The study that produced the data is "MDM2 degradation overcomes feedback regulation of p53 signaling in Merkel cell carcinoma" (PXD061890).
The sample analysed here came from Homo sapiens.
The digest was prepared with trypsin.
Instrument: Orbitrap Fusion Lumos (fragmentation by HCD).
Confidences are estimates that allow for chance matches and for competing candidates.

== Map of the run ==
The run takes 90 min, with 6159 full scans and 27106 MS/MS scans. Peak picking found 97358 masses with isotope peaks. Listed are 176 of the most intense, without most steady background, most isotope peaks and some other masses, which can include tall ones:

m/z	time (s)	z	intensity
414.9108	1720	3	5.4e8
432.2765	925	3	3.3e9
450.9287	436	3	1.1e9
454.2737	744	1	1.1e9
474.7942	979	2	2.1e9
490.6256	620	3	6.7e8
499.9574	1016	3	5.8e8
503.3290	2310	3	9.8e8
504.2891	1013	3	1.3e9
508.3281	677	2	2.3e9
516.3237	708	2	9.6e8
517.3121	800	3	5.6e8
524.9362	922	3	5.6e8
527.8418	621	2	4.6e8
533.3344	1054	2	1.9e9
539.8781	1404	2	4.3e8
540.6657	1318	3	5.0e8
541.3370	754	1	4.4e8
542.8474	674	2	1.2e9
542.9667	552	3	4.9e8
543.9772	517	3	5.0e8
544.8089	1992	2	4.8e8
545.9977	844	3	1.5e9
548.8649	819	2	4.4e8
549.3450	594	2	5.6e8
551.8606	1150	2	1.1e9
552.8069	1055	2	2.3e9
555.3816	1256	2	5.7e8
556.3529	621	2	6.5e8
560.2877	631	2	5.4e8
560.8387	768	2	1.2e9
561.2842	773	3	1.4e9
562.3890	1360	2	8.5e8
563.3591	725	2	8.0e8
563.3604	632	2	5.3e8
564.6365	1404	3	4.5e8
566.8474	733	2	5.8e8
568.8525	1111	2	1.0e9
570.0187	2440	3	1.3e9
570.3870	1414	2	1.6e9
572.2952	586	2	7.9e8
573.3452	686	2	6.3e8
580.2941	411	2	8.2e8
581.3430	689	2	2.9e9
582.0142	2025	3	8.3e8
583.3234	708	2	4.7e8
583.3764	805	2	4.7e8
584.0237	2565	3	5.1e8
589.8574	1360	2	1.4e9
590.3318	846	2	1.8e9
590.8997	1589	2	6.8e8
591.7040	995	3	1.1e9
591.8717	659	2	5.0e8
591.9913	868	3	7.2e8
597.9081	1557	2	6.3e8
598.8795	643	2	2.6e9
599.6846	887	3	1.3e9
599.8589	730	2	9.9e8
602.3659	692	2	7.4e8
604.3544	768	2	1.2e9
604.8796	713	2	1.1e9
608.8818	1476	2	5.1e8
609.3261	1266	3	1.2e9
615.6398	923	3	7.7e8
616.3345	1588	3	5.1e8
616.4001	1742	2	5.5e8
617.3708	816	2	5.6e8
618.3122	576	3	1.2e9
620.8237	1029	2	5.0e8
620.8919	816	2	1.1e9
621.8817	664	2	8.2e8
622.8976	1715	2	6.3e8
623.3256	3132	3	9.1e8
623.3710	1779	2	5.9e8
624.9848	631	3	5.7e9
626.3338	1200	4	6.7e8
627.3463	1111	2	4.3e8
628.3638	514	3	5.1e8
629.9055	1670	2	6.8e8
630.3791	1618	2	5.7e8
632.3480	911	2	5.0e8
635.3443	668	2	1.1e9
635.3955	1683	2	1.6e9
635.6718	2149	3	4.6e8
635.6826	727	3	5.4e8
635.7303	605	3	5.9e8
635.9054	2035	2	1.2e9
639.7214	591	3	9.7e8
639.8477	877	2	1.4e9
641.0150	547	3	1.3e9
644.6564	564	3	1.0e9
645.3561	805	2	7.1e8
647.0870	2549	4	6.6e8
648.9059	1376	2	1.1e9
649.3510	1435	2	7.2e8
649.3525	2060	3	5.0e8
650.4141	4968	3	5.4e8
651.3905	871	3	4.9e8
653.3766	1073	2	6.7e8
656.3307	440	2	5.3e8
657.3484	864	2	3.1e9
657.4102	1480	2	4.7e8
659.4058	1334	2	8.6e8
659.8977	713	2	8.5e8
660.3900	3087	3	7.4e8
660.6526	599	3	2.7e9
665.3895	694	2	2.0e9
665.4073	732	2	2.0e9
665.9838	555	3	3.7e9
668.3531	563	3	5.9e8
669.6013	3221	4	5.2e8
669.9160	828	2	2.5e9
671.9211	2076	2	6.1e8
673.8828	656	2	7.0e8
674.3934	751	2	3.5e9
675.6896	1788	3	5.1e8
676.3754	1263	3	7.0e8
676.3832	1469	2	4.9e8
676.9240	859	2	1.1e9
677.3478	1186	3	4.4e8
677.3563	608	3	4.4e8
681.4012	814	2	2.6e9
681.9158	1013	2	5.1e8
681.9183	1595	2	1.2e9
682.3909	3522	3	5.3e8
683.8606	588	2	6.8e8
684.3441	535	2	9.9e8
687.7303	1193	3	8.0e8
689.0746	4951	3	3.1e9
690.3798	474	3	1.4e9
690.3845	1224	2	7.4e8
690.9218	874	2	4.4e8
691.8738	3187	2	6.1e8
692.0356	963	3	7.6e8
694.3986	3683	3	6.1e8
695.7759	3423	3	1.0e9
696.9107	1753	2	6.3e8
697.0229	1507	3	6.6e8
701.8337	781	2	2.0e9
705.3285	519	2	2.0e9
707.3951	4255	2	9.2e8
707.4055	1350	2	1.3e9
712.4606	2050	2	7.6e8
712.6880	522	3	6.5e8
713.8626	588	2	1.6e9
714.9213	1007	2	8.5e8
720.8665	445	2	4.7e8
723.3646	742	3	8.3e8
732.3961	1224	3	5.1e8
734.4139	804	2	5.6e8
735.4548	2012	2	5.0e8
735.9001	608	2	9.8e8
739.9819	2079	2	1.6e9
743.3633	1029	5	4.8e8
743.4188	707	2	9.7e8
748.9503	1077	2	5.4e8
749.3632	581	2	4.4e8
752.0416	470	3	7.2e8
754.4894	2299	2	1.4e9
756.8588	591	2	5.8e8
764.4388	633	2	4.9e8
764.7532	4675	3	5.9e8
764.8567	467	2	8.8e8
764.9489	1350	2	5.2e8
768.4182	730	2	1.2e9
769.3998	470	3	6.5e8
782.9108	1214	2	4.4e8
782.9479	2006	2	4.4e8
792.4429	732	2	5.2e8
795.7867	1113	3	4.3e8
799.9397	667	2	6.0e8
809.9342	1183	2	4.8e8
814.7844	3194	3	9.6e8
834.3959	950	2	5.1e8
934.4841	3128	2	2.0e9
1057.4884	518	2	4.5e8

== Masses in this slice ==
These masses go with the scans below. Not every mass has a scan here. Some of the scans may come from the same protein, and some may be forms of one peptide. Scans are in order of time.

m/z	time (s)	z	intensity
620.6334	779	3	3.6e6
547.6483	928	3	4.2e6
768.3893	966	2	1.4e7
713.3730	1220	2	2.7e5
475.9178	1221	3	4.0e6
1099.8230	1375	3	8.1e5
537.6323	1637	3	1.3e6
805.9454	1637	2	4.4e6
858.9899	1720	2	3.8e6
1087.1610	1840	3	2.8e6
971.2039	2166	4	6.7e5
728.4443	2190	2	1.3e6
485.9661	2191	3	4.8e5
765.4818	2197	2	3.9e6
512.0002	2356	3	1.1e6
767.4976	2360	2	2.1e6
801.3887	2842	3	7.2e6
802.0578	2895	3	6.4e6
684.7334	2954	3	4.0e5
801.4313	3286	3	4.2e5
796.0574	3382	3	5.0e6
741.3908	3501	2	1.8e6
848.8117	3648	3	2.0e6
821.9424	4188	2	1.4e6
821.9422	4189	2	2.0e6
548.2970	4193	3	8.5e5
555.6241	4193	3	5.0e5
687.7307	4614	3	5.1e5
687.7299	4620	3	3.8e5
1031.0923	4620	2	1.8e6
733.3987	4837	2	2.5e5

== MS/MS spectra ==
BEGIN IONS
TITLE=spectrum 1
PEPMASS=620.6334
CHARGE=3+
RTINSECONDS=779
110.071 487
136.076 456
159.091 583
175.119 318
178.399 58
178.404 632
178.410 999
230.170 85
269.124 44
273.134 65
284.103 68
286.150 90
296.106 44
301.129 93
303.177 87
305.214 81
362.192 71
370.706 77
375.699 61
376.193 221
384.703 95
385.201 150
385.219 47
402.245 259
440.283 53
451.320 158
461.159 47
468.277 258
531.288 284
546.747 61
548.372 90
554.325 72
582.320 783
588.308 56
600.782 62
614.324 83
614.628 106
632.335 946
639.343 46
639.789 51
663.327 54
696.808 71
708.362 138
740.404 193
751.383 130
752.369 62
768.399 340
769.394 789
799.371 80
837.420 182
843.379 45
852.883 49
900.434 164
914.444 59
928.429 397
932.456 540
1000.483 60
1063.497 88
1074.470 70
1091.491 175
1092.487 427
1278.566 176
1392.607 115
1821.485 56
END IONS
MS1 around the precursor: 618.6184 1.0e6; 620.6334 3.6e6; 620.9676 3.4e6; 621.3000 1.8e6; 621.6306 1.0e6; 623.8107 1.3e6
Peak assignments:
- y1, 175.12
- y2, 303.18
- y3, 402.25
- y4, 531.29
- y5, 632.34
- y6, 769.39
- y6(2+), 385.20
- y7, 932.46
- y8, 1092.49
- y8(2+), 546.75
- y9, 1278.57
- y9(2+), 639.79
- y10, 1392.61
- y10(2+), 696.81
- b1, 468.28
- b2, 582.32
- b3, 768.40
- b4, 928.43
- b5, 1091.49
- b10(2+), 843.38
- y2-NH3, 286.15
- y3-NH3, 385.22
- y5-H2O, 614.32
- y6-NH3, 752.37
- y6-H2O(2+), 376.19
- y7-H2O, 914.44
- b5-NH3, 1074.47
- a1, 440.28
- a2, 554.33
- a3, 740.40
- a4, 900.43
- a5, 1063.50
- precursor-H2O(3+), 614.63
- int(NW-CO), 273.13
- int(NW), 301.13
- int(NWC[Carbamidomethyl]), 461.16
- immonium H, 110.07
- immonium Y, 136.08
- immonium W, 159.09
- cleaved tag, 305.21
Candidate peptides:
1. [TMTpro]-YNWC[Carbamidomethyl]YHTEVQR, probability 0.99
From: Choline dehydrogenase, mitochondrial (CHDH, Q8NE62)

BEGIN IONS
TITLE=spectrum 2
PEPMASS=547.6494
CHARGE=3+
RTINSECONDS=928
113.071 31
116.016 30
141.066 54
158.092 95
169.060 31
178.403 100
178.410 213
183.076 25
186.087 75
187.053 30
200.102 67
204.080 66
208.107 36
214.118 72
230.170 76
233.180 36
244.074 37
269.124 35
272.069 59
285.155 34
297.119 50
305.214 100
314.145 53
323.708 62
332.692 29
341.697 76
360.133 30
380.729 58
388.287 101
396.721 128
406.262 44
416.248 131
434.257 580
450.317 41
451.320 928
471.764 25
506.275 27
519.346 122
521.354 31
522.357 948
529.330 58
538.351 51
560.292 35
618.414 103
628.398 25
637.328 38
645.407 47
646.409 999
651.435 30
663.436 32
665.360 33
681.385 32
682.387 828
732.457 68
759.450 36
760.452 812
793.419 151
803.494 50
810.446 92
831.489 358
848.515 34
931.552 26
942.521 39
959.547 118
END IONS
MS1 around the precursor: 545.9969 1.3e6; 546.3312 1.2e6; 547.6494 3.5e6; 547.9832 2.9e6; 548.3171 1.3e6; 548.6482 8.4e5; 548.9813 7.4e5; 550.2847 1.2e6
Peak assignments:
- y1, 451.32
- y2, 522.36
- y3, 682.39
- y3(2+), 341.70
- y4, 810.45
- b1, 434.26
- b3, 646.41
- b4, 760.45
- b5, 831.49
- b6, 959.55
- y3-NH3, 665.36
- y4-NH3, 793.42
- b2-H2O, 529.33
- b3-H2O, 628.40
- b6-NH3, 942.52
- a1, 406.26
- a2, 519.35
- a3, 618.41
- a4, 732.46
- a5, 803.49
- a6, 931.55
- int(NA-CO), 158.09
- int(NA), 186.09
- int(AQ), 200.10
- int(VN), 214.12
- int(VNA), 285.16
- int(NAQ), 314.15
- int(AQC[Carbamidomethyl]), 360.13
- cleaved tag, 305.21
Candidate peptides:
1. [TMTpro]-ELVNAQC[Carbamidomethyl]AK[TMTpro], probability 0.99
From: Mediator of RNA polymerase II transcription subunit 31 (MED31, Q9Y3C7)

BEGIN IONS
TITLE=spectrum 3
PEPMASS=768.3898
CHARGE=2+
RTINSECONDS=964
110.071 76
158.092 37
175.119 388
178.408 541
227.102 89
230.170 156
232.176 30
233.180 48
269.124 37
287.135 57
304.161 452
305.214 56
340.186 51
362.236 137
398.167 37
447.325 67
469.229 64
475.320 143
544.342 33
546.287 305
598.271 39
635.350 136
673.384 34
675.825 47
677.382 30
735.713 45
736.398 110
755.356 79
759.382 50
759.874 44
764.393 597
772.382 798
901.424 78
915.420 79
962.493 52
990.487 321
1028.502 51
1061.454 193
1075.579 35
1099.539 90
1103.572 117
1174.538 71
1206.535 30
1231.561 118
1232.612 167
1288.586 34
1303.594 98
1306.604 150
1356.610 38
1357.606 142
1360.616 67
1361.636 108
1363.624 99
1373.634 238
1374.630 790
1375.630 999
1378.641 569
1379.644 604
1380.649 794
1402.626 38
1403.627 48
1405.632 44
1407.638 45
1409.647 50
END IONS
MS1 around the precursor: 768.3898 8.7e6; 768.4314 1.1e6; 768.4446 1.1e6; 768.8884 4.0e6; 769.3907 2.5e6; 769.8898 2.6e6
Peak assignments:
- y1, 175.12
- y2, 304.16
- y4, 546.29
- y6, 772.38
- y7, 901.42
- y8, 1061.45
- y9, 1174.54
- b1, 362.24
- b2, 475.32
- b3, 635.35
- b4, 764.39
- b6, 990.49
- b7, 1103.57
- b8, 1232.61
- y1-NH3, 158.09
- y2-NH3, 287.14
- y6-NH3, 755.36
- a2, 447.33
- a4, 736.40
- a6, 962.49
- a7, 1075.58
- precursor-H2O(2+), 759.38
- precursor-NH3(2+), 759.87
- int(PEL), 340.19
- int(EPEL), 469.23
- int(PELEE), 598.27
- cleaved tag, 305.21
Candidate peptides:
1. [TMTpro]-GIC[Carbamidomethyl]EPELEER, probability 0.99
From: NEDD4-binding protein 1 (N4BP1, O75113)

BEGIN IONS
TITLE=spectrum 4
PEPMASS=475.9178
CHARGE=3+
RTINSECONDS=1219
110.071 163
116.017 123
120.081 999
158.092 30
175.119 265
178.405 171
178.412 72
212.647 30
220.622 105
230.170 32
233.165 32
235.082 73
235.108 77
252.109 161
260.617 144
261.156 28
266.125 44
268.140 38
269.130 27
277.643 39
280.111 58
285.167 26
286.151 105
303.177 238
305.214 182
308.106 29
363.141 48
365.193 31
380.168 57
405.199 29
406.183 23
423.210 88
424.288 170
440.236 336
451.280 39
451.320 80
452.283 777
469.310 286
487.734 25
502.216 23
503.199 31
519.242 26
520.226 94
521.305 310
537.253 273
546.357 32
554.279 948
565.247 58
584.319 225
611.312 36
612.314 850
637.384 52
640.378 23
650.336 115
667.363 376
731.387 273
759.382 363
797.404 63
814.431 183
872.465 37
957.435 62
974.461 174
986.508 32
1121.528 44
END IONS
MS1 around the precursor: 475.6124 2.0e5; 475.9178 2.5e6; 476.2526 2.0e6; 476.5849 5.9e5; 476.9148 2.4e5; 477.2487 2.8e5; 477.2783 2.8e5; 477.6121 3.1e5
Peak assignments:
- y1, 175.12
- y2, 303.18
- y3, 440.24
- y3(2+), 220.62
- y4, 554.28
- y4(2+), 277.64
- y5, 667.36
- y6, 814.43
- y7, 974.46
- y7(2+), 487.73
- b1, 452.28
- b2, 612.31
- b3, 759.38
- b4, 872.47
- b5, 986.51
- y1-NH3, 158.09
- y2-H2O, 285.17
- y2-NH3, 286.15
- y3-NH3, 423.21
- y4-NH3, 537.25
- y4-NH3(2+), 269.13
- y5-NH3, 650.34
- y6-NH3, 797.40
- y7-NH3, 957.44
- a1, 424.29
- a2, 584.32
- a3, 731.39
- int(NH), 252.11
- int(HQ), 266.13
- int(C[Carbamidomethyl]F-CO), 280.11
- int(C[Carbamidomethyl]F), 308.11
- int(INH), 365.19
- int(NHQ), 380.17
- immonium H, 110.07
- immonium F, 120.08
- cleaved tag, 305.21
Candidate peptides:
1. [TMTpro]-FC[Carbamidomethyl]FINHQR, probability 0.99
From: Zinc finger protein 417 (ZNF417, Q8TAU3) (or a close relative)

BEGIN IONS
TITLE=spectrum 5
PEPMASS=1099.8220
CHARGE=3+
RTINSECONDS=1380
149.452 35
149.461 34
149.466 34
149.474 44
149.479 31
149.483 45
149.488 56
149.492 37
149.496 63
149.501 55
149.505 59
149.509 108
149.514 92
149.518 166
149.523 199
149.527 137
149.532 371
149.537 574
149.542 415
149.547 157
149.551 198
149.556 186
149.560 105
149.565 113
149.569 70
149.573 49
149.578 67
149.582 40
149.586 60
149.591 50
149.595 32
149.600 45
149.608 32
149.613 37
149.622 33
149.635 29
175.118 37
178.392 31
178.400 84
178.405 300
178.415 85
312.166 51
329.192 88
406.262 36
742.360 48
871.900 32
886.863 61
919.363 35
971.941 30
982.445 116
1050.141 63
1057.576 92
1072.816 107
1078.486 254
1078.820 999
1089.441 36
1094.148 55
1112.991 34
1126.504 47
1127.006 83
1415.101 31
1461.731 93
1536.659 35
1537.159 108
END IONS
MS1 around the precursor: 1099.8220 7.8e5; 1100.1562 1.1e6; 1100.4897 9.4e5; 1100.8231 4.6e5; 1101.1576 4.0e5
Peak assignments:
- y1, 175.12
- y3, 329.19
- y10, 1057.58
- y14, 1461.73
- y17(2+), 871.90
- y19(2+), 971.94
- b1, 406.26
- b6, 982.45
- y3-NH3, 312.17
- precursor-CH4SO(3+), 1078.49
- precursor-NH3(3+), 1094.15
Candidate peptides:
1. [TMTpro]-TC[Carbamidomethyl]ETGEPM[Oxidation]EAESGDTSSEGPAQVYLPGR with a sodium ion in place of a proton (+21.982 Da); the site is not settled, probability 0.40
2. something else, probability 0.60
From: Glutamate-rich WD repeat-containing protein 1 (GRWD1, Q9BQ67), if the peptide is right

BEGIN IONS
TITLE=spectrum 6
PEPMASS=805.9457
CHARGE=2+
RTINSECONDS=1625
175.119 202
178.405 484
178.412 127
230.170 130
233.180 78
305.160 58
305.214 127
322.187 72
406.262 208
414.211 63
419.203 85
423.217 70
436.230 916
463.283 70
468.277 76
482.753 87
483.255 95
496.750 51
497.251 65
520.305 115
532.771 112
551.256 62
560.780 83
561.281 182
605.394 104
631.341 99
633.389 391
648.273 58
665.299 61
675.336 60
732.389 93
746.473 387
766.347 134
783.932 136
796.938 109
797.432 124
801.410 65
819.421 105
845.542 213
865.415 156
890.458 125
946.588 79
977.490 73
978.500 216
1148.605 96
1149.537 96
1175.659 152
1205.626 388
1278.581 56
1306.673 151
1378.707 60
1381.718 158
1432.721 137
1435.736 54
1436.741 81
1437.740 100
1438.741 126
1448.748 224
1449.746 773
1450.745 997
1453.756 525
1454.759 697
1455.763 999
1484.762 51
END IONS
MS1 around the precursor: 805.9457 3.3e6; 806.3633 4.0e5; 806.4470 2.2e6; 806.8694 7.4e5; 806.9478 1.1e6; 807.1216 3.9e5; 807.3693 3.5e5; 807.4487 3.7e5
Peak assignments:
- y1, 175.12
- y2, 322.19
- y3, 436.23
- y4, 551.26
- y5, 665.30
- y6, 766.35
- y7, 865.42
- y8, 978.50
- y10, 1148.61
- y11, 1205.63
- b1, 406.26
- b2, 463.28
- b3, 520.31
- b4, 633.39
- b5, 746.47
- b6, 845.54
- b7, 946.59
- b9, 1175.66
- y2-NH3, 305.16
- y3-NH3, 419.20
- y5-NH3, 648.27
- a4, 605.39
- precursor-H2O(2+), 796.94
- precursor-NH3(2+), 797.43
- cleaved tag, 305.21
Candidate peptides:
1. [TMTpro]-TGGIIVTNDNFR, probability 0.99
From: NEDD4-binding protein 1 (N4BP1, O75113)

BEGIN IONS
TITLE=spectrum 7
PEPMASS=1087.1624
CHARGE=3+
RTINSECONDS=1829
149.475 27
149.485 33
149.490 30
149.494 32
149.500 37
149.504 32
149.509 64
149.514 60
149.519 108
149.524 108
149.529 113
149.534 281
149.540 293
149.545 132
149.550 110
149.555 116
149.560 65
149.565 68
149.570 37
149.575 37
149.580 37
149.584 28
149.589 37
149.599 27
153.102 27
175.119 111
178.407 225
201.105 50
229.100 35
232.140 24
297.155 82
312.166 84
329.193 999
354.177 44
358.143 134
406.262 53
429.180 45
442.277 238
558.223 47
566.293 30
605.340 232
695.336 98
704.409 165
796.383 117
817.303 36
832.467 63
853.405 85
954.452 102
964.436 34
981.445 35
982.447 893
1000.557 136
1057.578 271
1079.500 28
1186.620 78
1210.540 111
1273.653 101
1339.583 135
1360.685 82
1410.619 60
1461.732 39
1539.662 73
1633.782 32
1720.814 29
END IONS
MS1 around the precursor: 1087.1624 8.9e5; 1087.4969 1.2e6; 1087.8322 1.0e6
Peak assignments:
- y1, 175.12
- y2, 232.14
- y3, 329.19
- y4, 442.28
- y5, 605.34
- y6, 704.41
- y7, 832.47
- y9, 1000.56
- y10, 1057.58
- y11, 1186.62
- y12, 1273.65
- y13, 1360.69
- y14, 1461.73
- y16, 1633.78
- y17, 1720.81
- b1, 406.26
- b2, 566.29
- b3, 695.34
- b4, 796.38
- b5, 853.41
- b6, 982.45
- b7, 1079.50
- b8, 1210.54
- b9, 1339.58
- b10, 1410.62
- b11, 1539.66
- y3-NH3, 312.17
- b6-H2O, 964.44
- a6, 954.45
- int(PM-CO), 201.11
- int(PM), 229.10
- int(PAQ), 297.16
- int(GPAQ), 354.18
- int(EPM), 358.14
- int(PMEA), 429.18
- int(PMEAE), 558.22
Candidate peptides:
1. [TMTpro]-TC[Carbamidomethyl]ETGEPMEAESGDTSSEGPAQVYLPGR, probability 0.99
From: Glutamate-rich WD repeat-containing protein 1 (GRWD1, Q9BQ67)

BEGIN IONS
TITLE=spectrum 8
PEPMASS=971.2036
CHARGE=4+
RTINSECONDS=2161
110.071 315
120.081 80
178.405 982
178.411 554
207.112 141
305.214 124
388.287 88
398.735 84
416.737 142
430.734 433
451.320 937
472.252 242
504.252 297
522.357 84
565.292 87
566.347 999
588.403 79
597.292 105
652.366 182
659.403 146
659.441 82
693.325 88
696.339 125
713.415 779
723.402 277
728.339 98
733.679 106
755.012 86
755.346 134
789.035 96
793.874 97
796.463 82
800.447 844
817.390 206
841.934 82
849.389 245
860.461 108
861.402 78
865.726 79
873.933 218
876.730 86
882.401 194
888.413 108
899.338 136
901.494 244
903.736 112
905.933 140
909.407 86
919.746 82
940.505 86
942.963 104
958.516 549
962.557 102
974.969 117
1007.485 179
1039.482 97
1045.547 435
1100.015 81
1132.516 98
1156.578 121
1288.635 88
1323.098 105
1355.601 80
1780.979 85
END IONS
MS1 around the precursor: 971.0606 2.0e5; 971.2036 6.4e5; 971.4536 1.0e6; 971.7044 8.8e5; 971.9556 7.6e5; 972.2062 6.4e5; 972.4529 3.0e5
Peak assignments:
- y1, 451.32
- y2, 566.35
- y3, 713.42
- y4, 800.45
- y5, 901.49
- y6, 958.52
- y7, 1045.55
- y9, 1288.64
- b3, 652.37
- b4, 723.40
- b5, 860.46
- b5(2+), 430.73
- b6(2+), 504.25
- b7(2+), 597.29
- b9(2+), 728.34
- b11(2+), 849.39
- b12(2+), 905.93
- b16(3+), 755.01
- b20(3+), 903.74
- y6-H2O, 940.51
- y8-NH3, 1156.58
- b4-CH4SO, 659.40
- b5-CH4SO, 796.46
- immonium H, 110.07
- immonium F, 120.08
- cleaved tag, 305.21
- b16(3+) iso1, 755.35
Candidate peptides:
1. [TMTpro]-M[Oxidation]TVAHM[Oxidation]WFDNQIHEADTTEDQSGTSFDK[TMTpro], probability 0.99
From: Sodium/potassium-transporting ATPase subunit alpha-3 (ATP1A3, P13637)

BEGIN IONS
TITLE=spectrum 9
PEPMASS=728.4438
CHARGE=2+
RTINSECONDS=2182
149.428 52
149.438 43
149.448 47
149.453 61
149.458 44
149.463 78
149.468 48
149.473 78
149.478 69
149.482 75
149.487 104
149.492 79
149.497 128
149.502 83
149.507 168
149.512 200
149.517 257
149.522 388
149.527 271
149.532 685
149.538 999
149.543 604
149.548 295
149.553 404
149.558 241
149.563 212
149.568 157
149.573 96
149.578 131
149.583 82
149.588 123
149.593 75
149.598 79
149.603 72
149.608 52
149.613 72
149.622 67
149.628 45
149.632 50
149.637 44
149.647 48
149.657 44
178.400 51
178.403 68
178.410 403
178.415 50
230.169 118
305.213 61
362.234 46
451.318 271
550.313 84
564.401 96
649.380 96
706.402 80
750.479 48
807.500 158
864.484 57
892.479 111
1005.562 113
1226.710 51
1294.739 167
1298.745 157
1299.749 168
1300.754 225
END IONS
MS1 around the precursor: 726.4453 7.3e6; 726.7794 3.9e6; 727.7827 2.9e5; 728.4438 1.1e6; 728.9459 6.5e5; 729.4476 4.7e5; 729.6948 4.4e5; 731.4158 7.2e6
Peak assignments:
- y1, 451.32
- y2, 564.40
- y3, 750.48
- y4, 807.50
- b1, 362.23
- b3, 550.31
- b4, 649.38
- b5, 706.40
- b6, 892.48
- b7, 1005.56
- a6, 864.48
- cleaved tag, 305.21
Candidate peptides:
1. [TMTpro]-GTSVGWLK[TMTpro], probability 0.90
From: Choline dehydrogenase, mitochondrial (CHDH, Q8NE62)

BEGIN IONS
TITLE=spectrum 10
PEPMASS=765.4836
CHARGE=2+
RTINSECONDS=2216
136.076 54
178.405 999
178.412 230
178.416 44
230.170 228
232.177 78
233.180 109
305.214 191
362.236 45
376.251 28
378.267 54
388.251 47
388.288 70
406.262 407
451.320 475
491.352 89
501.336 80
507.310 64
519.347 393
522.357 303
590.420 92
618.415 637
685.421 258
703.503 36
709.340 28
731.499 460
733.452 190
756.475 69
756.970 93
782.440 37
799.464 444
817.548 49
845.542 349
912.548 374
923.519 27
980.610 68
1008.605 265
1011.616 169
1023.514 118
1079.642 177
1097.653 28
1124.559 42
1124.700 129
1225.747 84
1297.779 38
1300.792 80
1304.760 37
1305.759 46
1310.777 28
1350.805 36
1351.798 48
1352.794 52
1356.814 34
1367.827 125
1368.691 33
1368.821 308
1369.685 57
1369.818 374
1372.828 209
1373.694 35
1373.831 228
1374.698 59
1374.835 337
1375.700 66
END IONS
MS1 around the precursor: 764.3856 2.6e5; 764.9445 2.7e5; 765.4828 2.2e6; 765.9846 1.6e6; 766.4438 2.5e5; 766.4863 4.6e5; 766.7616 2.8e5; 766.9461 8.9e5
Peak assignments:
- y1, 451.32
- y2, 522.36
- y3, 685.42
- y4, 799.46
- y5, 912.55
- y6, 1011.62
- y7, 1124.70
- b1, 406.26
- b2, 519.35
- b3, 618.42
- b4, 731.50
- b5, 845.54
- b6, 1008.61
- b7, 1079.64
- y4-NH3, 782.44
- b2-H2O, 501.34
- a1, 378.27
- a2, 491.35
- a3, 590.42
- a4, 703.50
- a5, 817.55
- a6, 980.61
- precursor-H2O(2+), 756.48
- precursor-NH3(2+), 756.97
- immonium Y, 136.08
- cleaved tag, 305.21
Candidate peptides:
1. [TMTpro]-TIVINYAK[TMTpro], probability 0.99
From: Eukaryotic translation initiation factor 2D (EIF2D, P41214)

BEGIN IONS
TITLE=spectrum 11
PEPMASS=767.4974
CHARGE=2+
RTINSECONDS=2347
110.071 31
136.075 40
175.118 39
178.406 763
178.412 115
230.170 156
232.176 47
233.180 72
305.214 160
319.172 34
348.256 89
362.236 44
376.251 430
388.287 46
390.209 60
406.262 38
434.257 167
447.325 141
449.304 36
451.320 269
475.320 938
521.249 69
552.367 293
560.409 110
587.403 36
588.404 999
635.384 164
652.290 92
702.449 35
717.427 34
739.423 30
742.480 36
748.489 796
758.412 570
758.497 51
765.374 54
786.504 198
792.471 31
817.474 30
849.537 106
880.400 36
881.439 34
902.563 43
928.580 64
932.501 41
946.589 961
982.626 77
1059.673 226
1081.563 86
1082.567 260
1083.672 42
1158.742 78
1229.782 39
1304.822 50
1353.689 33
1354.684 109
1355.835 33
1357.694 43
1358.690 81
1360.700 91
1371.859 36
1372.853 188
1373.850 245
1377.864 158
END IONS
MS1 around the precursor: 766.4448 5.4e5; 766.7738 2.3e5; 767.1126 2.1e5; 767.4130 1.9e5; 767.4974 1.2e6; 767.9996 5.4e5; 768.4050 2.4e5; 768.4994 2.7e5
Peak assignments:
- y1, 451.32
- y2, 552.37
- y4, 748.49
- y5, 849.54
- y6, 946.59
- y7, 1059.67
- y8, 1158.74
- b1, 376.25
- b2, 475.32
- b3, 588.40
- b5, 786.50
- b7, 982.63
- b8, 1083.67
- y6-H2O, 928.58
- a1, 348.26
- a2, 447.33
- a3, 560.41
- precursor-H2O(2+), 758.50
- cleaved tag, 305.21
Candidate peptides:
1. [TMTpro]-AVLPTPVTK[TMTpro], probability 0.99
From: Lysine-specific demethylase PHF2 (PHF2, O75151)

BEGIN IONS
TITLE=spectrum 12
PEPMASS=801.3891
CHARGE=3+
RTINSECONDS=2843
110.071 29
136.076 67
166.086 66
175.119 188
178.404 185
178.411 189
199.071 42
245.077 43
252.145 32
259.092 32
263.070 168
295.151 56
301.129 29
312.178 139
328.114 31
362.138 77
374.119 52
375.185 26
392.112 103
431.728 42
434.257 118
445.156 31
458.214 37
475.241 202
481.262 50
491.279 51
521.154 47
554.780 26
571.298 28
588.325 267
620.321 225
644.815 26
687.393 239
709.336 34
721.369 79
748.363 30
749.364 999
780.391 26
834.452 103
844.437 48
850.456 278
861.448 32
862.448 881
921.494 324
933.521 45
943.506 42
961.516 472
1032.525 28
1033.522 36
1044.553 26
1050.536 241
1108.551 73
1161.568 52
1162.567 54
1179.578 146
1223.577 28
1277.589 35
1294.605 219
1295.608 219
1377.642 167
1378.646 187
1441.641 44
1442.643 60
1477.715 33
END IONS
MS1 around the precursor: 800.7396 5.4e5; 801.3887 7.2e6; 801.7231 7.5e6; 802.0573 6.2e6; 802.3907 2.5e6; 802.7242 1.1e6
Peak assignments:
- y1, 175.12
- y2, 312.18
- y3, 475.24
- y4, 588.33
- y5, 687.39
- y6, 850.46
- y7, 921.49
- y8, 1050.54
- y9, 1179.58
- y10, 1294.61
- y11, 1441.64
- b1, 434.26
- b2, 491.28
- b3, 620.32
- b4, 749.36
- b5, 862.45
- b6, 961.52
- b7, 1108.55
- b8, 1223.58
- y2-NH3, 295.15
- y3-NH3, 458.21
- y4-NH3, 571.30
- y8-H2O, 1032.53
- y9-H2O, 1161.57
- y10-NH3, 1277.59
- y11-CH4SO, 1377.64
- b5-H2O, 844.44
- b6-H2O, 943.51
- b7-CH4SO, 1044.55
- a4, 721.37
- a5, 834.45
- a6, 933.52
- int(DE), 245.08
- int(EE), 259.09
- int(M[Oxidation]D), 263.07
- int(YH), 301.13
- int(VM[Oxidation]D), 362.14
- int(DEE), 374.12
- int(M[Oxidation]DE), 392.11
- int(DEEA), 445.16
- int(M[Oxidation]DEE), 521.15
- immonium H, 110.07
- immonium Y, 136.08
- y8-H2O iso1, 1033.52
- y9-H2O iso1, 1162.57
- y10 iso1, 1295.61
- y11-CH4SO iso1, 1378.65
- y11 iso1, 1442.64
Candidate peptides:
1. [TMTpro]-EGEELVM[Oxidation]DEEAYVLYHR, probability 0.99
From: Glutamate-rich WD repeat-containing protein 1 (GRWD1, Q9BQ67)

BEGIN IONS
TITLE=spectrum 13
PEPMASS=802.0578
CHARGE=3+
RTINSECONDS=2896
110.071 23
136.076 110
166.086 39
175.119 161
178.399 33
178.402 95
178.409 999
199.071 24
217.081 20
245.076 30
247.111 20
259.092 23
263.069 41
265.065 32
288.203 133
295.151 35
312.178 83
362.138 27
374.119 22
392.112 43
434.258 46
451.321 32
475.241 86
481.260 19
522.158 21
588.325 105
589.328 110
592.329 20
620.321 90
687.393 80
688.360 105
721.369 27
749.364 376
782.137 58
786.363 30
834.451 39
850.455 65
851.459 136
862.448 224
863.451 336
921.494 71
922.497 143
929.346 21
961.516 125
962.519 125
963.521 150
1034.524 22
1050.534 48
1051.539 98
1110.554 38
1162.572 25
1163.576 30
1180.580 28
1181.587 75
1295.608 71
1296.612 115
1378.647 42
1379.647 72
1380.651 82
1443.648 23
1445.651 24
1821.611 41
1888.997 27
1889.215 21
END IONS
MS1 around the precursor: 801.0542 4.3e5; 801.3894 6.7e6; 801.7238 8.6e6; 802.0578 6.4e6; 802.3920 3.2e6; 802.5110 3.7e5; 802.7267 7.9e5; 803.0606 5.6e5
Peak assignments:
- y1, 175.12
- y2, 312.18
- y3, 475.24
- y4, 588.33
- y5, 687.39
- y6, 850.46
- y7, 921.49
- y8, 1050.53
- b1, 434.26
- b3, 620.32
- b4, 749.36
- b5, 862.45
- b6, 961.52
- y2-NH3, 295.15
- a3, 592.33
- a4, 721.37
- a5, 834.45
- int(VM[Oxidation]D), 362.14
- int(DEE), 374.12
- int(M[Oxidation]DE), 392.11
- immonium H, 110.07
- immonium Y, 136.08
- y4 iso1, 589.33
- y6 iso1, 851.46
- b5 iso1, 863.45
- y7 iso1, 922.50
- b6 iso1, 962.52
- b6 iso2, 963.52
- y8 iso1, 1051.54
Candidate peptides:
1. [TMTpro]-EGEELVM[Oxidation]DEEAYVLYHR via the M+2 peak, probability 0.99
From: Glutamate-rich WD repeat-containing protein 1 (GRWD1, Q9BQ67)

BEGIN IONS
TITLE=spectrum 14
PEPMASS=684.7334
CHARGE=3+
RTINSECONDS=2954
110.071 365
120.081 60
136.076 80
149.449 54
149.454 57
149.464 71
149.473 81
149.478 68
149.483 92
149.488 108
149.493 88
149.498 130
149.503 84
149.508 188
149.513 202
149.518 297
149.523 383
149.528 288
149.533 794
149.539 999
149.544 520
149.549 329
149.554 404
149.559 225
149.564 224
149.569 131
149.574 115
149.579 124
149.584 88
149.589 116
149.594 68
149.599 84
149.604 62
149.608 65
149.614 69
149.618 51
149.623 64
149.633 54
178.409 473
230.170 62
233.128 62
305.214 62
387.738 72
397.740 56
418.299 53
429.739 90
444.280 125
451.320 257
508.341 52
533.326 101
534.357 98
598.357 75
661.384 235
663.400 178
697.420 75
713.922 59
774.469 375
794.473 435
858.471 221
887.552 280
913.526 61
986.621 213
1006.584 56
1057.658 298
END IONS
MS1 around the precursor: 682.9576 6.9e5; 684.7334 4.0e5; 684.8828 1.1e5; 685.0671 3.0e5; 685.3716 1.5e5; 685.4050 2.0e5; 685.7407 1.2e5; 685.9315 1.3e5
Peak assignments:
- y1, 451.32
- y2, 598.36
- y4, 858.47
- y4(2+), 429.74
- b1, 418.30
- b2, 533.33
- b3, 661.38
- b4, 774.47
- b5, 887.55
- b6, 986.62
- b7, 1057.66
- y2-CH4SO, 534.36
- y3-CH4SO, 697.42
- y4-CH4SO, 794.47
- y4-CH4SO(2+), 397.74
- precursor-CH4SO(3+), 663.40
- immonium H, 110.07
- immonium Y, 136.08
- cleaved tag, 305.21
Candidate peptides:
1. [TMTpro]-IDQILVAHPYM[Oxidation]K[TMTpro], probability 0.99
From: NEDD4-binding protein 1 (N4BP1, O75113)

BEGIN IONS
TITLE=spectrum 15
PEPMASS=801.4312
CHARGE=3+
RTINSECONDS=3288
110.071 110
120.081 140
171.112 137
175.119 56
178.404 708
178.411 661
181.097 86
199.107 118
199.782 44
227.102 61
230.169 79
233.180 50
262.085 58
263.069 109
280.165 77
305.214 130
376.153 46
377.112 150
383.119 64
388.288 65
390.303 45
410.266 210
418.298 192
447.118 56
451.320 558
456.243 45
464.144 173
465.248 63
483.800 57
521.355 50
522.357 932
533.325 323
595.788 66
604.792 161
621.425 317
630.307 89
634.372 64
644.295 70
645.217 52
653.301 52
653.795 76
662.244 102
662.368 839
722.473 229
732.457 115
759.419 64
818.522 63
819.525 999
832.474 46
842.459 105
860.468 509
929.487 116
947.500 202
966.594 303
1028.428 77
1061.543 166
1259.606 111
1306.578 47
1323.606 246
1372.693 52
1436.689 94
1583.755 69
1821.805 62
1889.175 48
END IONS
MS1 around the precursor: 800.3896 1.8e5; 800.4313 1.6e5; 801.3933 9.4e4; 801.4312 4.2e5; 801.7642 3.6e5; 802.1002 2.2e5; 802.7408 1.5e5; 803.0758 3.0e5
Peak assignments:
- y1, 451.32
- y2, 522.36
- y3, 621.43
- y4, 722.47
- y5, 819.53
- y5(2+), 410.27
- y6, 966.59
- y6(2+), 483.80
- b1, 418.30
- b2, 533.33
- b3, 662.37
- b4, 759.42
- b5, 860.47
- b6, 947.50
- b7, 1061.54
- b9, 1323.61
- b10, 1436.69
- b11, 1583.76
- b5-H2O, 842.46
- b6-H2O, 929.49
- b9-CH4SO, 1259.61
- b9-NH3, 1306.58
- b10-CH4SO, 1372.69
- a1, 390.30
- a3, 634.37
- a5, 832.47
- int(VA), 171.11
- int(PT-H2O), 181.10
- int(PT), 199.11
- int(EP), 227.10
- int(NM[Oxidation]), 262.09
- int(M[Oxidation]D), 263.07
- int(M[Oxidation]DI), 376.15
- int(NM[Oxidation]D), 377.11
- int(SNM[Oxidation]D), 464.14
- int(PTSNM[Oxidation]D), 662.24
- immonium F, 120.08
- cleaved tag, 305.21
Candidate peptides:
1. [TMTpro]-IDEPTSNM[Oxidation]DIFPTVAK[TMTpro], probability 0.99
From: Steryl-sulfatase (STS, P08842)

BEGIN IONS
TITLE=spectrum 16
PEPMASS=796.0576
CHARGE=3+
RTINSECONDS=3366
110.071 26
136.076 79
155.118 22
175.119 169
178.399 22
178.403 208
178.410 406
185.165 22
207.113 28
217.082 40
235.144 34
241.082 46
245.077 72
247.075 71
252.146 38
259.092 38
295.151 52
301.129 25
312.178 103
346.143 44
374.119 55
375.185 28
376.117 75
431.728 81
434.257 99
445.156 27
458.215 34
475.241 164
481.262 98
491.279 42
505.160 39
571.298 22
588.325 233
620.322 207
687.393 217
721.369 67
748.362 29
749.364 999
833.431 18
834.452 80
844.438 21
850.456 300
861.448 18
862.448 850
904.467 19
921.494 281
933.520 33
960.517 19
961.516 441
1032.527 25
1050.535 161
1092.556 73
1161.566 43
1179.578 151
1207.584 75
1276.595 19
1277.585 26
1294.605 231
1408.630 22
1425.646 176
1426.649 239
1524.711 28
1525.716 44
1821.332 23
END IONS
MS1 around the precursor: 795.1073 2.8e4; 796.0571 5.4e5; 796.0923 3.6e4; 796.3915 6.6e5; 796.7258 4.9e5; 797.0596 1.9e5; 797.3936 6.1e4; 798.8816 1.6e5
Compared with scan 12, the neutral mass is about 15.99 Da lighter. The peaks in common include that scan's y3, y4, y5, y6, y7, y8, y9 and y10. Shifted by that mass: scan 12's b7 to 1092.56, b8 to 1207.58, y11 to 1425.65.
Peak assignments:
- y1, 175.12
- y2, 312.18
- y3, 475.24
- y4, 588.33
- y5, 687.39
- y6, 850.46
- y7, 921.49
- y8, 1050.54
- y9, 1179.58
- y10, 1294.61
- y11, 1425.65
- y12, 1524.71
- b1, 434.26
- b2, 491.28
- b3, 620.32
- b4, 749.36
- b5, 862.45
- b6, 961.52
- b7, 1092.56
- b8, 1207.58
- y2-NH3, 295.15
- y3-NH3, 458.22
- y4-NH3, 571.30
- y6-NH3, 833.43
- y7-NH3, 904.47
- y8-H2O, 1032.53
- y9-H2O, 1161.57
- y10-H2O, 1276.60
- y10-NH3, 1277.59
- y11-NH3, 1408.63
- b5-H2O, 844.44
- a4, 721.37
- a5, 834.45
- a6, 933.52
- int(DE-CO), 217.08
- int(EE-H2O), 241.08
- int(DE), 245.08
- int(MD), 247.08
- int(EE), 259.09
- int(YH), 301.13
- int(VMD), 346.14
- int(DEE), 374.12
- int(MDE), 376.12
- int(DEEA), 445.16
- int(MDEE), 505.16
- immonium H, 110.07
- immonium Y, 136.08
- y11 iso1, 1426.65
- y12 iso1, 1525.72
Candidate peptides:
1. [TMTpro]-EGEELVMDEEAYVLYHR, probability 0.99
From: Glutamate-rich WD repeat-containing protein 1 (GRWD1, Q9BQ67)

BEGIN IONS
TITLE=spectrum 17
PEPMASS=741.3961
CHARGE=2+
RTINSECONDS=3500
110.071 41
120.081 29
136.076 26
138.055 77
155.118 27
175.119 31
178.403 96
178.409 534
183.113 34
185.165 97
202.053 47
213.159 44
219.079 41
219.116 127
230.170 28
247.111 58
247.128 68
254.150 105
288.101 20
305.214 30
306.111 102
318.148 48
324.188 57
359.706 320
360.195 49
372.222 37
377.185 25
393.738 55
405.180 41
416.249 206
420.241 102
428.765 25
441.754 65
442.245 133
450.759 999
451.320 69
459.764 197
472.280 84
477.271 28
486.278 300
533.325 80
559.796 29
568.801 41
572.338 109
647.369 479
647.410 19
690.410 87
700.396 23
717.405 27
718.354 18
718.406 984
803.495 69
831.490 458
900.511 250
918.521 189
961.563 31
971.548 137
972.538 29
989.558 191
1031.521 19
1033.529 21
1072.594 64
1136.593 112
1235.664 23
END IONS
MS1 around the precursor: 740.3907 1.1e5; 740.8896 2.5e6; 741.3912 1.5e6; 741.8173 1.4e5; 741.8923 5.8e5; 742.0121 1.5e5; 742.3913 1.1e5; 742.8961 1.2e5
Peak assignments:
- y2, 247.13
- b1, 420.24
- b2, 533.33
- b3, 647.37
- b4, 718.41
- b5, 831.49
- b6, 918.52
- b7, 989.56
- b8, 1136.59
- b9, 1235.66
- b4-H2O, 700.40
- b6-H2O, 900.51
- b7-H2O, 971.55
- b7-NH3, 972.54
- b8-CH4SO, 1072.59
- a4, 690.41
- a5, 803.50
- a7, 961.56
- int(SAM[Oxidation]-H2O), 288.10
- int(SAM[Oxidation]), 306.11
- int(AM[Oxidation]V), 318.15
- int(M[Oxidation]VL), 360.20
- int(SAM[Oxidation]V), 405.18
- cleaved tag, 305.21
Candidate peptides:
1. [TMTpro]-DLNALSAM[Oxidation]VLD, probability 0.99
From: NEDD4-binding protein 1 (N4BP1, O75113)

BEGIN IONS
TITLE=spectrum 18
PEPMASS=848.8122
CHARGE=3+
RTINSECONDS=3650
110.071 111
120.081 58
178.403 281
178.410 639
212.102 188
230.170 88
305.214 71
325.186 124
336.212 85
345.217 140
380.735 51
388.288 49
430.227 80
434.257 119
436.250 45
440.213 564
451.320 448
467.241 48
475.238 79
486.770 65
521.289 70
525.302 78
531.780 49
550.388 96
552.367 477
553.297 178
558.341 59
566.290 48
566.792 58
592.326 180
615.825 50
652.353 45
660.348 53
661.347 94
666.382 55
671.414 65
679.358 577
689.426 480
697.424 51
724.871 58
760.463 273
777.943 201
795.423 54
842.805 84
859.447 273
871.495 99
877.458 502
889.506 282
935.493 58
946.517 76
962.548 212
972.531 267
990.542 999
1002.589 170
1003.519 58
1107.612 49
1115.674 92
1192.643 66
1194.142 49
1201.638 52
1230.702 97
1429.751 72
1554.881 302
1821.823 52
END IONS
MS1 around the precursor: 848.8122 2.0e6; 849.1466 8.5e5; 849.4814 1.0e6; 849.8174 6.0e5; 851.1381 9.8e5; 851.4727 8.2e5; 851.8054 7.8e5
Peak assignments:
- y1, 451.32
- y2, 552.37
- y3, 689.43
- y3(2+), 345.22
- y4, 760.46
- y4(2+), 380.74
- y5, 889.51
- y6, 1002.59
- y7, 1115.67
- y7(2+), 558.34
- y8, 1230.70
- y11, 1554.88
- y11(2+), 777.94
- b1, 434.26
- b2, 521.29
- b3, 592.33
- b4, 679.36
- b6, 877.46
- b7, 990.54
- b9, 1201.64
- b11, 1429.75
- y3-H2O, 671.41
- y3-H2O(2+), 336.21
- y5-H2O, 871.50
- y5-H2O(2+), 436.25
- b4-H2O, 661.35
- b6-H2O, 859.45
- b7-H2O, 972.53
- a7, 962.55
- precursor-H2O(3+), 842.81
- int(PN), 212.10
- int(IPN), 325.19
- int(PNLD), 440.21
- int(PNLDL), 553.30
- int(PNLDLL), 666.38
- immonium H, 110.07
- cleaved tag, 305.21
Candidate peptides:
1. [TMTpro]-ESASPTIPNLDLLEAHTK[TMTpro], probability 0.99
From: Lysine-specific demethylase PHF2 (PHF2, O75151)

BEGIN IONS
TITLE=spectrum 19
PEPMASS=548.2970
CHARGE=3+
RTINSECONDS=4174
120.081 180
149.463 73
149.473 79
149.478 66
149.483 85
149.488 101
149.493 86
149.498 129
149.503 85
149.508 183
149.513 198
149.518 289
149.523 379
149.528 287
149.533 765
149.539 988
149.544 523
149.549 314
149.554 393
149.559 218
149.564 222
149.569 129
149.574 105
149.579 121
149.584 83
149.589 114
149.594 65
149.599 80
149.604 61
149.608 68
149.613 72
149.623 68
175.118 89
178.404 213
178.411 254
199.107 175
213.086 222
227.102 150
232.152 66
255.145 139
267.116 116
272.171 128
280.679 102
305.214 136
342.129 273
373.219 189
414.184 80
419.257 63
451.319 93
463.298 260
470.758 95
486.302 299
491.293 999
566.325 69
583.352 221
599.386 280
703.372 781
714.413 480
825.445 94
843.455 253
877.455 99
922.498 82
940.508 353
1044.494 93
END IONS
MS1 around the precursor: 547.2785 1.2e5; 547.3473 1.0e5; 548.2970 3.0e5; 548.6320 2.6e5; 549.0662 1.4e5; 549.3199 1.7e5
Peak assignments:
- y1, 175.12
- y2, 272.17
- y3, 373.22
- y4, 486.30
- y5, 599.39
- y6, 714.41
- y7, 843.46
- y8, 940.51
- y8(2+), 470.76
- b1, 491.29
- b3, 703.37
- b6, 1044.49
- y2-NH3, 255.15
- y7-H2O, 825.45
- y8-H2O, 922.50
- a1, 463.30
- int(DPE), 342.13
- cleaved tag, 305.21
Candidate peptides:
1. [TMTpro]-WPDPEDLLTPR, probability 0.99
From: Large ribosomal subunit protein mL64 (GADD45GIP1, Q8TAE8)

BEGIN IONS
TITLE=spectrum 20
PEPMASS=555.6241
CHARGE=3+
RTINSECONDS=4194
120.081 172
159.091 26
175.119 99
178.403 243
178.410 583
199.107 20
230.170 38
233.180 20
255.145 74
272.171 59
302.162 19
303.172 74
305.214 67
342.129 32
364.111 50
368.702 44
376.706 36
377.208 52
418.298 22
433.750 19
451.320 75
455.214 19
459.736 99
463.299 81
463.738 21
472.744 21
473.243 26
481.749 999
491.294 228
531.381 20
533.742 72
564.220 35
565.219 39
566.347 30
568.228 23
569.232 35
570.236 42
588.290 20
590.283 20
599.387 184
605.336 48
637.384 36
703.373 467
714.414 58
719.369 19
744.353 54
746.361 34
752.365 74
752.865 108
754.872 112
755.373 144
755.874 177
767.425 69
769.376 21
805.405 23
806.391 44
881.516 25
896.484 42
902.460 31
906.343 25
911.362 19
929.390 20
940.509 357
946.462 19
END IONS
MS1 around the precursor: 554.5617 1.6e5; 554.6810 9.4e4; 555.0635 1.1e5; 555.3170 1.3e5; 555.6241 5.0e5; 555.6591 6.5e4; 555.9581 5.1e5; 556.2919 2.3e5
Compared with scan 19, this peptide measures about 21.98 Da heavier. Recurring here: that scan's b1, b3, y1, y2 and y5. Shifted by that mass, divided by the ion's charge: scan 19's y8(2+) to 481.75.
Peak assignments:
- y1, 175.12
- y2, 272.17
- y5, 599.39
- y6(2+), 368.70
- y8(2+), 481.75
- b1, 491.29
- b3, 703.37
- y2-NH3, 255.15
- y6-NH3, 719.37
- y8-H2O(2+), 472.74
- a1, 463.30
- int(DPE), 342.13
- int(PED[Cation:Na]), 364.11
- int(PED[Cation:Na]LL), 590.28
- immonium W, 159.09
- cleaved tag, 305.21
- y8-H2O(2+) iso1, 473.24
Candidate peptides:
1. [TMTpro]-WPDPEDLLTPR, carrying a sodium ion in place of a proton (+21.982 Da) at an undetermined site, probability 0.90
From: Large ribosomal subunit protein mL64 (GADD45GIP1, Q8TAE8)

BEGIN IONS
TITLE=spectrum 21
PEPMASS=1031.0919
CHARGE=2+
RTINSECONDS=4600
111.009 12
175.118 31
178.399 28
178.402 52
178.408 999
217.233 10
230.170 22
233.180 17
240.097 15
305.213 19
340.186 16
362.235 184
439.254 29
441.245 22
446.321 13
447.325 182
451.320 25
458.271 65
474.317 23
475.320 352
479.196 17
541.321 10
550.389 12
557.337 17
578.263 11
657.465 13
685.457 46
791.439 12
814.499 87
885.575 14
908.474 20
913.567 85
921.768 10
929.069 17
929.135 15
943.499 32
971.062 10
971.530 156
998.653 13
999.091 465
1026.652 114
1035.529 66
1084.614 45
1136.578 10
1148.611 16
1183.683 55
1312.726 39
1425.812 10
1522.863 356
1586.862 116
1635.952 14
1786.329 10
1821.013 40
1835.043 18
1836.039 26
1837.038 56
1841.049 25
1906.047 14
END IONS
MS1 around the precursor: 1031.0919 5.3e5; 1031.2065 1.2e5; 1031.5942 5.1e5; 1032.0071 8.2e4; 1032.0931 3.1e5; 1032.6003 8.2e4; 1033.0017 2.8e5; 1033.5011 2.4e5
Peak assignments:
- y1, 175.12
- y4, 458.27
- y5, 557.34
- y7, 791.44
- y9, 1035.53
- y10, 1148.61
- y14, 1586.86
- b1, 362.24
- b2, 475.32
- b4, 685.46
- b5, 814.50
- b6, 913.57
- b7, 1026.65
- y4-NH3, 441.25
- y9-CH4SO, 971.53
- y10-CH4SO, 1084.61
- y11-CH4SO, 1183.68
- y12-CH4SO, 1312.73
- y13-CH4SO, 1425.81
- y14-CH4SO, 1522.86
- y15-CH4SO, 1635.95
- a2, 447.33
- a4, 657.47
- a6, 885.58
- a7, 998.65
- precursor-CH4SO(2+), 999.09
- int(PIE), 340.19
- int(PIEV), 439.25
- int(PM[Oxidation]AY), 479.20
- int(PM[Oxidation]AYV), 578.26
- cleaved tag, 305.21
Candidate peptides:
1. [TMTpro]-GIPIEVIPM[Oxidation]AYVPVSR, probability 0.99
From: Ribose-5-phosphate isomerase (RPIA, P49247)

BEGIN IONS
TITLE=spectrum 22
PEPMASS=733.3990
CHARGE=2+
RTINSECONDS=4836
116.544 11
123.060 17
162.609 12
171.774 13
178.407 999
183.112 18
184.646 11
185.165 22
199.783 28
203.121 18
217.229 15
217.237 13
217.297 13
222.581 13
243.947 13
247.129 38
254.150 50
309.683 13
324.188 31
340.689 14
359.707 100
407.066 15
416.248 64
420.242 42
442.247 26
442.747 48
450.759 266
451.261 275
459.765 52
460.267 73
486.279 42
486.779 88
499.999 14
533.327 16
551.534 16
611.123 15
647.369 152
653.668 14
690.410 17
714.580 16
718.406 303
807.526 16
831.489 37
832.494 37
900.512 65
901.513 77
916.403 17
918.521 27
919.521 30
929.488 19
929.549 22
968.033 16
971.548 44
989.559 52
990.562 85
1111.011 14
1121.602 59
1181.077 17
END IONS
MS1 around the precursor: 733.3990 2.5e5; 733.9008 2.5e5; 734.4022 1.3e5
Relative to scan 17, the neutral mass is about 15.99 Da lighter. Recurring here: scan 17's b1, b2, b3, b4, b5, b6, b7 and y2.
Peak assignments:
- y2, 247.13
- b1, 420.24
- b2, 533.33
- b3, 647.37
- b4, 718.41
- b5, 831.49
- b6, 918.52
- b7, 989.56
- b6-H2O, 900.51
- b7-H2O, 971.55
- a4, 690.41
- b5 iso1, 832.49
- b6 iso1, 919.52
Candidate peptides:
1. [TMTpro]-DLNALSAMVLD, probability 0.99
From: NEDD4-binding protein 1 (N4BP1, O75113)

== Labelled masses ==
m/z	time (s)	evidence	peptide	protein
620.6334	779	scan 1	[TMTpro]-YNWC[Carbamidomethyl]YHTEVQR	CHDH
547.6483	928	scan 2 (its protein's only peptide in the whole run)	[TMTpro]-ELVNAQC[Carbamidomethyl]AK[TMTpro]	MED31 (rests on one peptide)
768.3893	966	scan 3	[TMTpro]-GIC[Carbamidomethyl]EPELEER	N4BP1
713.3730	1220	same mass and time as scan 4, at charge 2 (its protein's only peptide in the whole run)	[TMTpro]-FC[Carbamidomethyl]FINHQR	ZNF417 (or a close relative) (rests on one peptide)
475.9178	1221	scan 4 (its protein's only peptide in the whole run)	[TMTpro]-FC[Carbamidomethyl]FINHQR	ZNF417 (or a close relative) (rests on one peptide)
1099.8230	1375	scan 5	[TMTpro]-TC[Carbamidomethyl]ETGEPM[Oxidation]EAESGDTSSEGPAQVYLPGR, carrying a sodium ion in place of a proton (+21.982 Da) at an undetermined site (only a guess)	GRWD1, if the peptide is right
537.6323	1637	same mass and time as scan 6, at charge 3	[TMTpro]-TGGIIVTNDNFR	N4BP1
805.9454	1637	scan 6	[TMTpro]-TGGIIVTNDNFR	N4BP1
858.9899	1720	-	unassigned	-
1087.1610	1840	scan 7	[TMTpro]-TC[Carbamidomethyl]ETGEPMEAESGDTSSEGPAQVYLPGR	GRWD1
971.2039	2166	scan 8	[TMTpro]-M[Oxidation]TVAHM[Oxidation]WFDNQIHEADTTEDQSGTSFDK[TMTpro]	ATP1A3
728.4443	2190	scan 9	[TMTpro]-GTSVGWLK[TMTpro]	CHDH
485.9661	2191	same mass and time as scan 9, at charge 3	[TMTpro]-GTSVGWLK[TMTpro]	CHDH
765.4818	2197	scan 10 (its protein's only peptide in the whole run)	[TMTpro]-TIVINYAK[TMTpro]	EIF2D (rests on one peptide)
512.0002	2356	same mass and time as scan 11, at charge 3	[TMTpro]-AVLPTPVTK[TMTpro]	PHF2
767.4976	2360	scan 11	[TMTpro]-AVLPTPVTK[TMTpro]	PHF2
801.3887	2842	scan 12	[TMTpro]-EGEELVM[Oxidation]DEEAYVLYHR	GRWD1
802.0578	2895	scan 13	[TMTpro]-EGEELVM[Oxidation]DEEAYVLYHR via the M+2 peak	GRWD1
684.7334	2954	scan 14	[TMTpro]-IDQILVAHPYM[Oxidation]K[TMTpro]	N4BP1
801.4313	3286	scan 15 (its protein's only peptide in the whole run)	[TMTpro]-IDEPTSNM[Oxidation]DIFPTVAK[TMTpro]	STS (rests on one peptide)
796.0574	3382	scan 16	[TMTpro]-EGEELVMDEEAYVLYHR	GRWD1
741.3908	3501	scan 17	[TMTpro]-DLNALSAM[Oxidation]VLD	N4BP1
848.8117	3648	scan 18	[TMTpro]-ESASPTIPNLDLLEAHTK[TMTpro]	PHF2
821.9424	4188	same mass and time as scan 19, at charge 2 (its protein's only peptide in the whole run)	[TMTpro]-WPDPEDLLTPR	GADD45GIP1 (rests on one peptide)
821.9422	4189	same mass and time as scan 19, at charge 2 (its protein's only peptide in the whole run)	[TMTpro]-WPDPEDLLTPR	GADD45GIP1 (rests on one peptide)
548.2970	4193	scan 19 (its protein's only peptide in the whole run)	[TMTpro]-WPDPEDLLTPR	GADD45GIP1 (rests on one peptide)
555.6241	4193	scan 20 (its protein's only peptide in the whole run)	[TMTpro]-WPDPEDLLTPR, carrying a sodium ion in place of a proton (+21.982 Da) at an undetermined site	GADD45GIP1 (rests on one peptide)
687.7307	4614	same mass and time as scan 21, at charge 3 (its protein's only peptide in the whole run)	[TMTpro]-GIPIEVIPM[Oxidation]AYVPVSR	RPIA (rests on one peptide)
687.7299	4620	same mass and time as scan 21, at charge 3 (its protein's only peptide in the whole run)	[TMTpro]-GIPIEVIPM[Oxidation]AYVPVSR	RPIA (rests on one peptide)
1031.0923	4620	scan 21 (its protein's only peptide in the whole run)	[TMTpro]-GIPIEVIPM[Oxidation]AYVPVSR	RPIA (rests on one peptide)
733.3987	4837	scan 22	[TMTpro]-DLNALSAMVLD	N4BP1

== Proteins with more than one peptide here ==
- Scans 1 and 9: 2 peptides of Choline dehydrogenase, mitochondrial (CHDH, Q8NE62). These scans cover residues 103-113 and 429-436 of its 594 residues.
- Scans 3, 6, 14, 17 and 22: 4 peptides of NEDD4-binding protein 1 (N4BP1, O75113). These scans cover residues 71-80, 715-726 and 874-896 of its 896 residues.
- Scans 7, 12, 13 and 16: 2 peptides of Glutamate-rich WD repeat-containing protein 1 (GRWD1, Q9BQ67). These scans cover residues 10-37 and 43-59 of its 446 residues. Scan 5 may belong here too.
- Scans 11 and 18: 2 peptides of Lysine-specific demethylase PHF2 (PHF2, O75151). These scans cover residues 536-553 and 712-720 of its 1096 residues.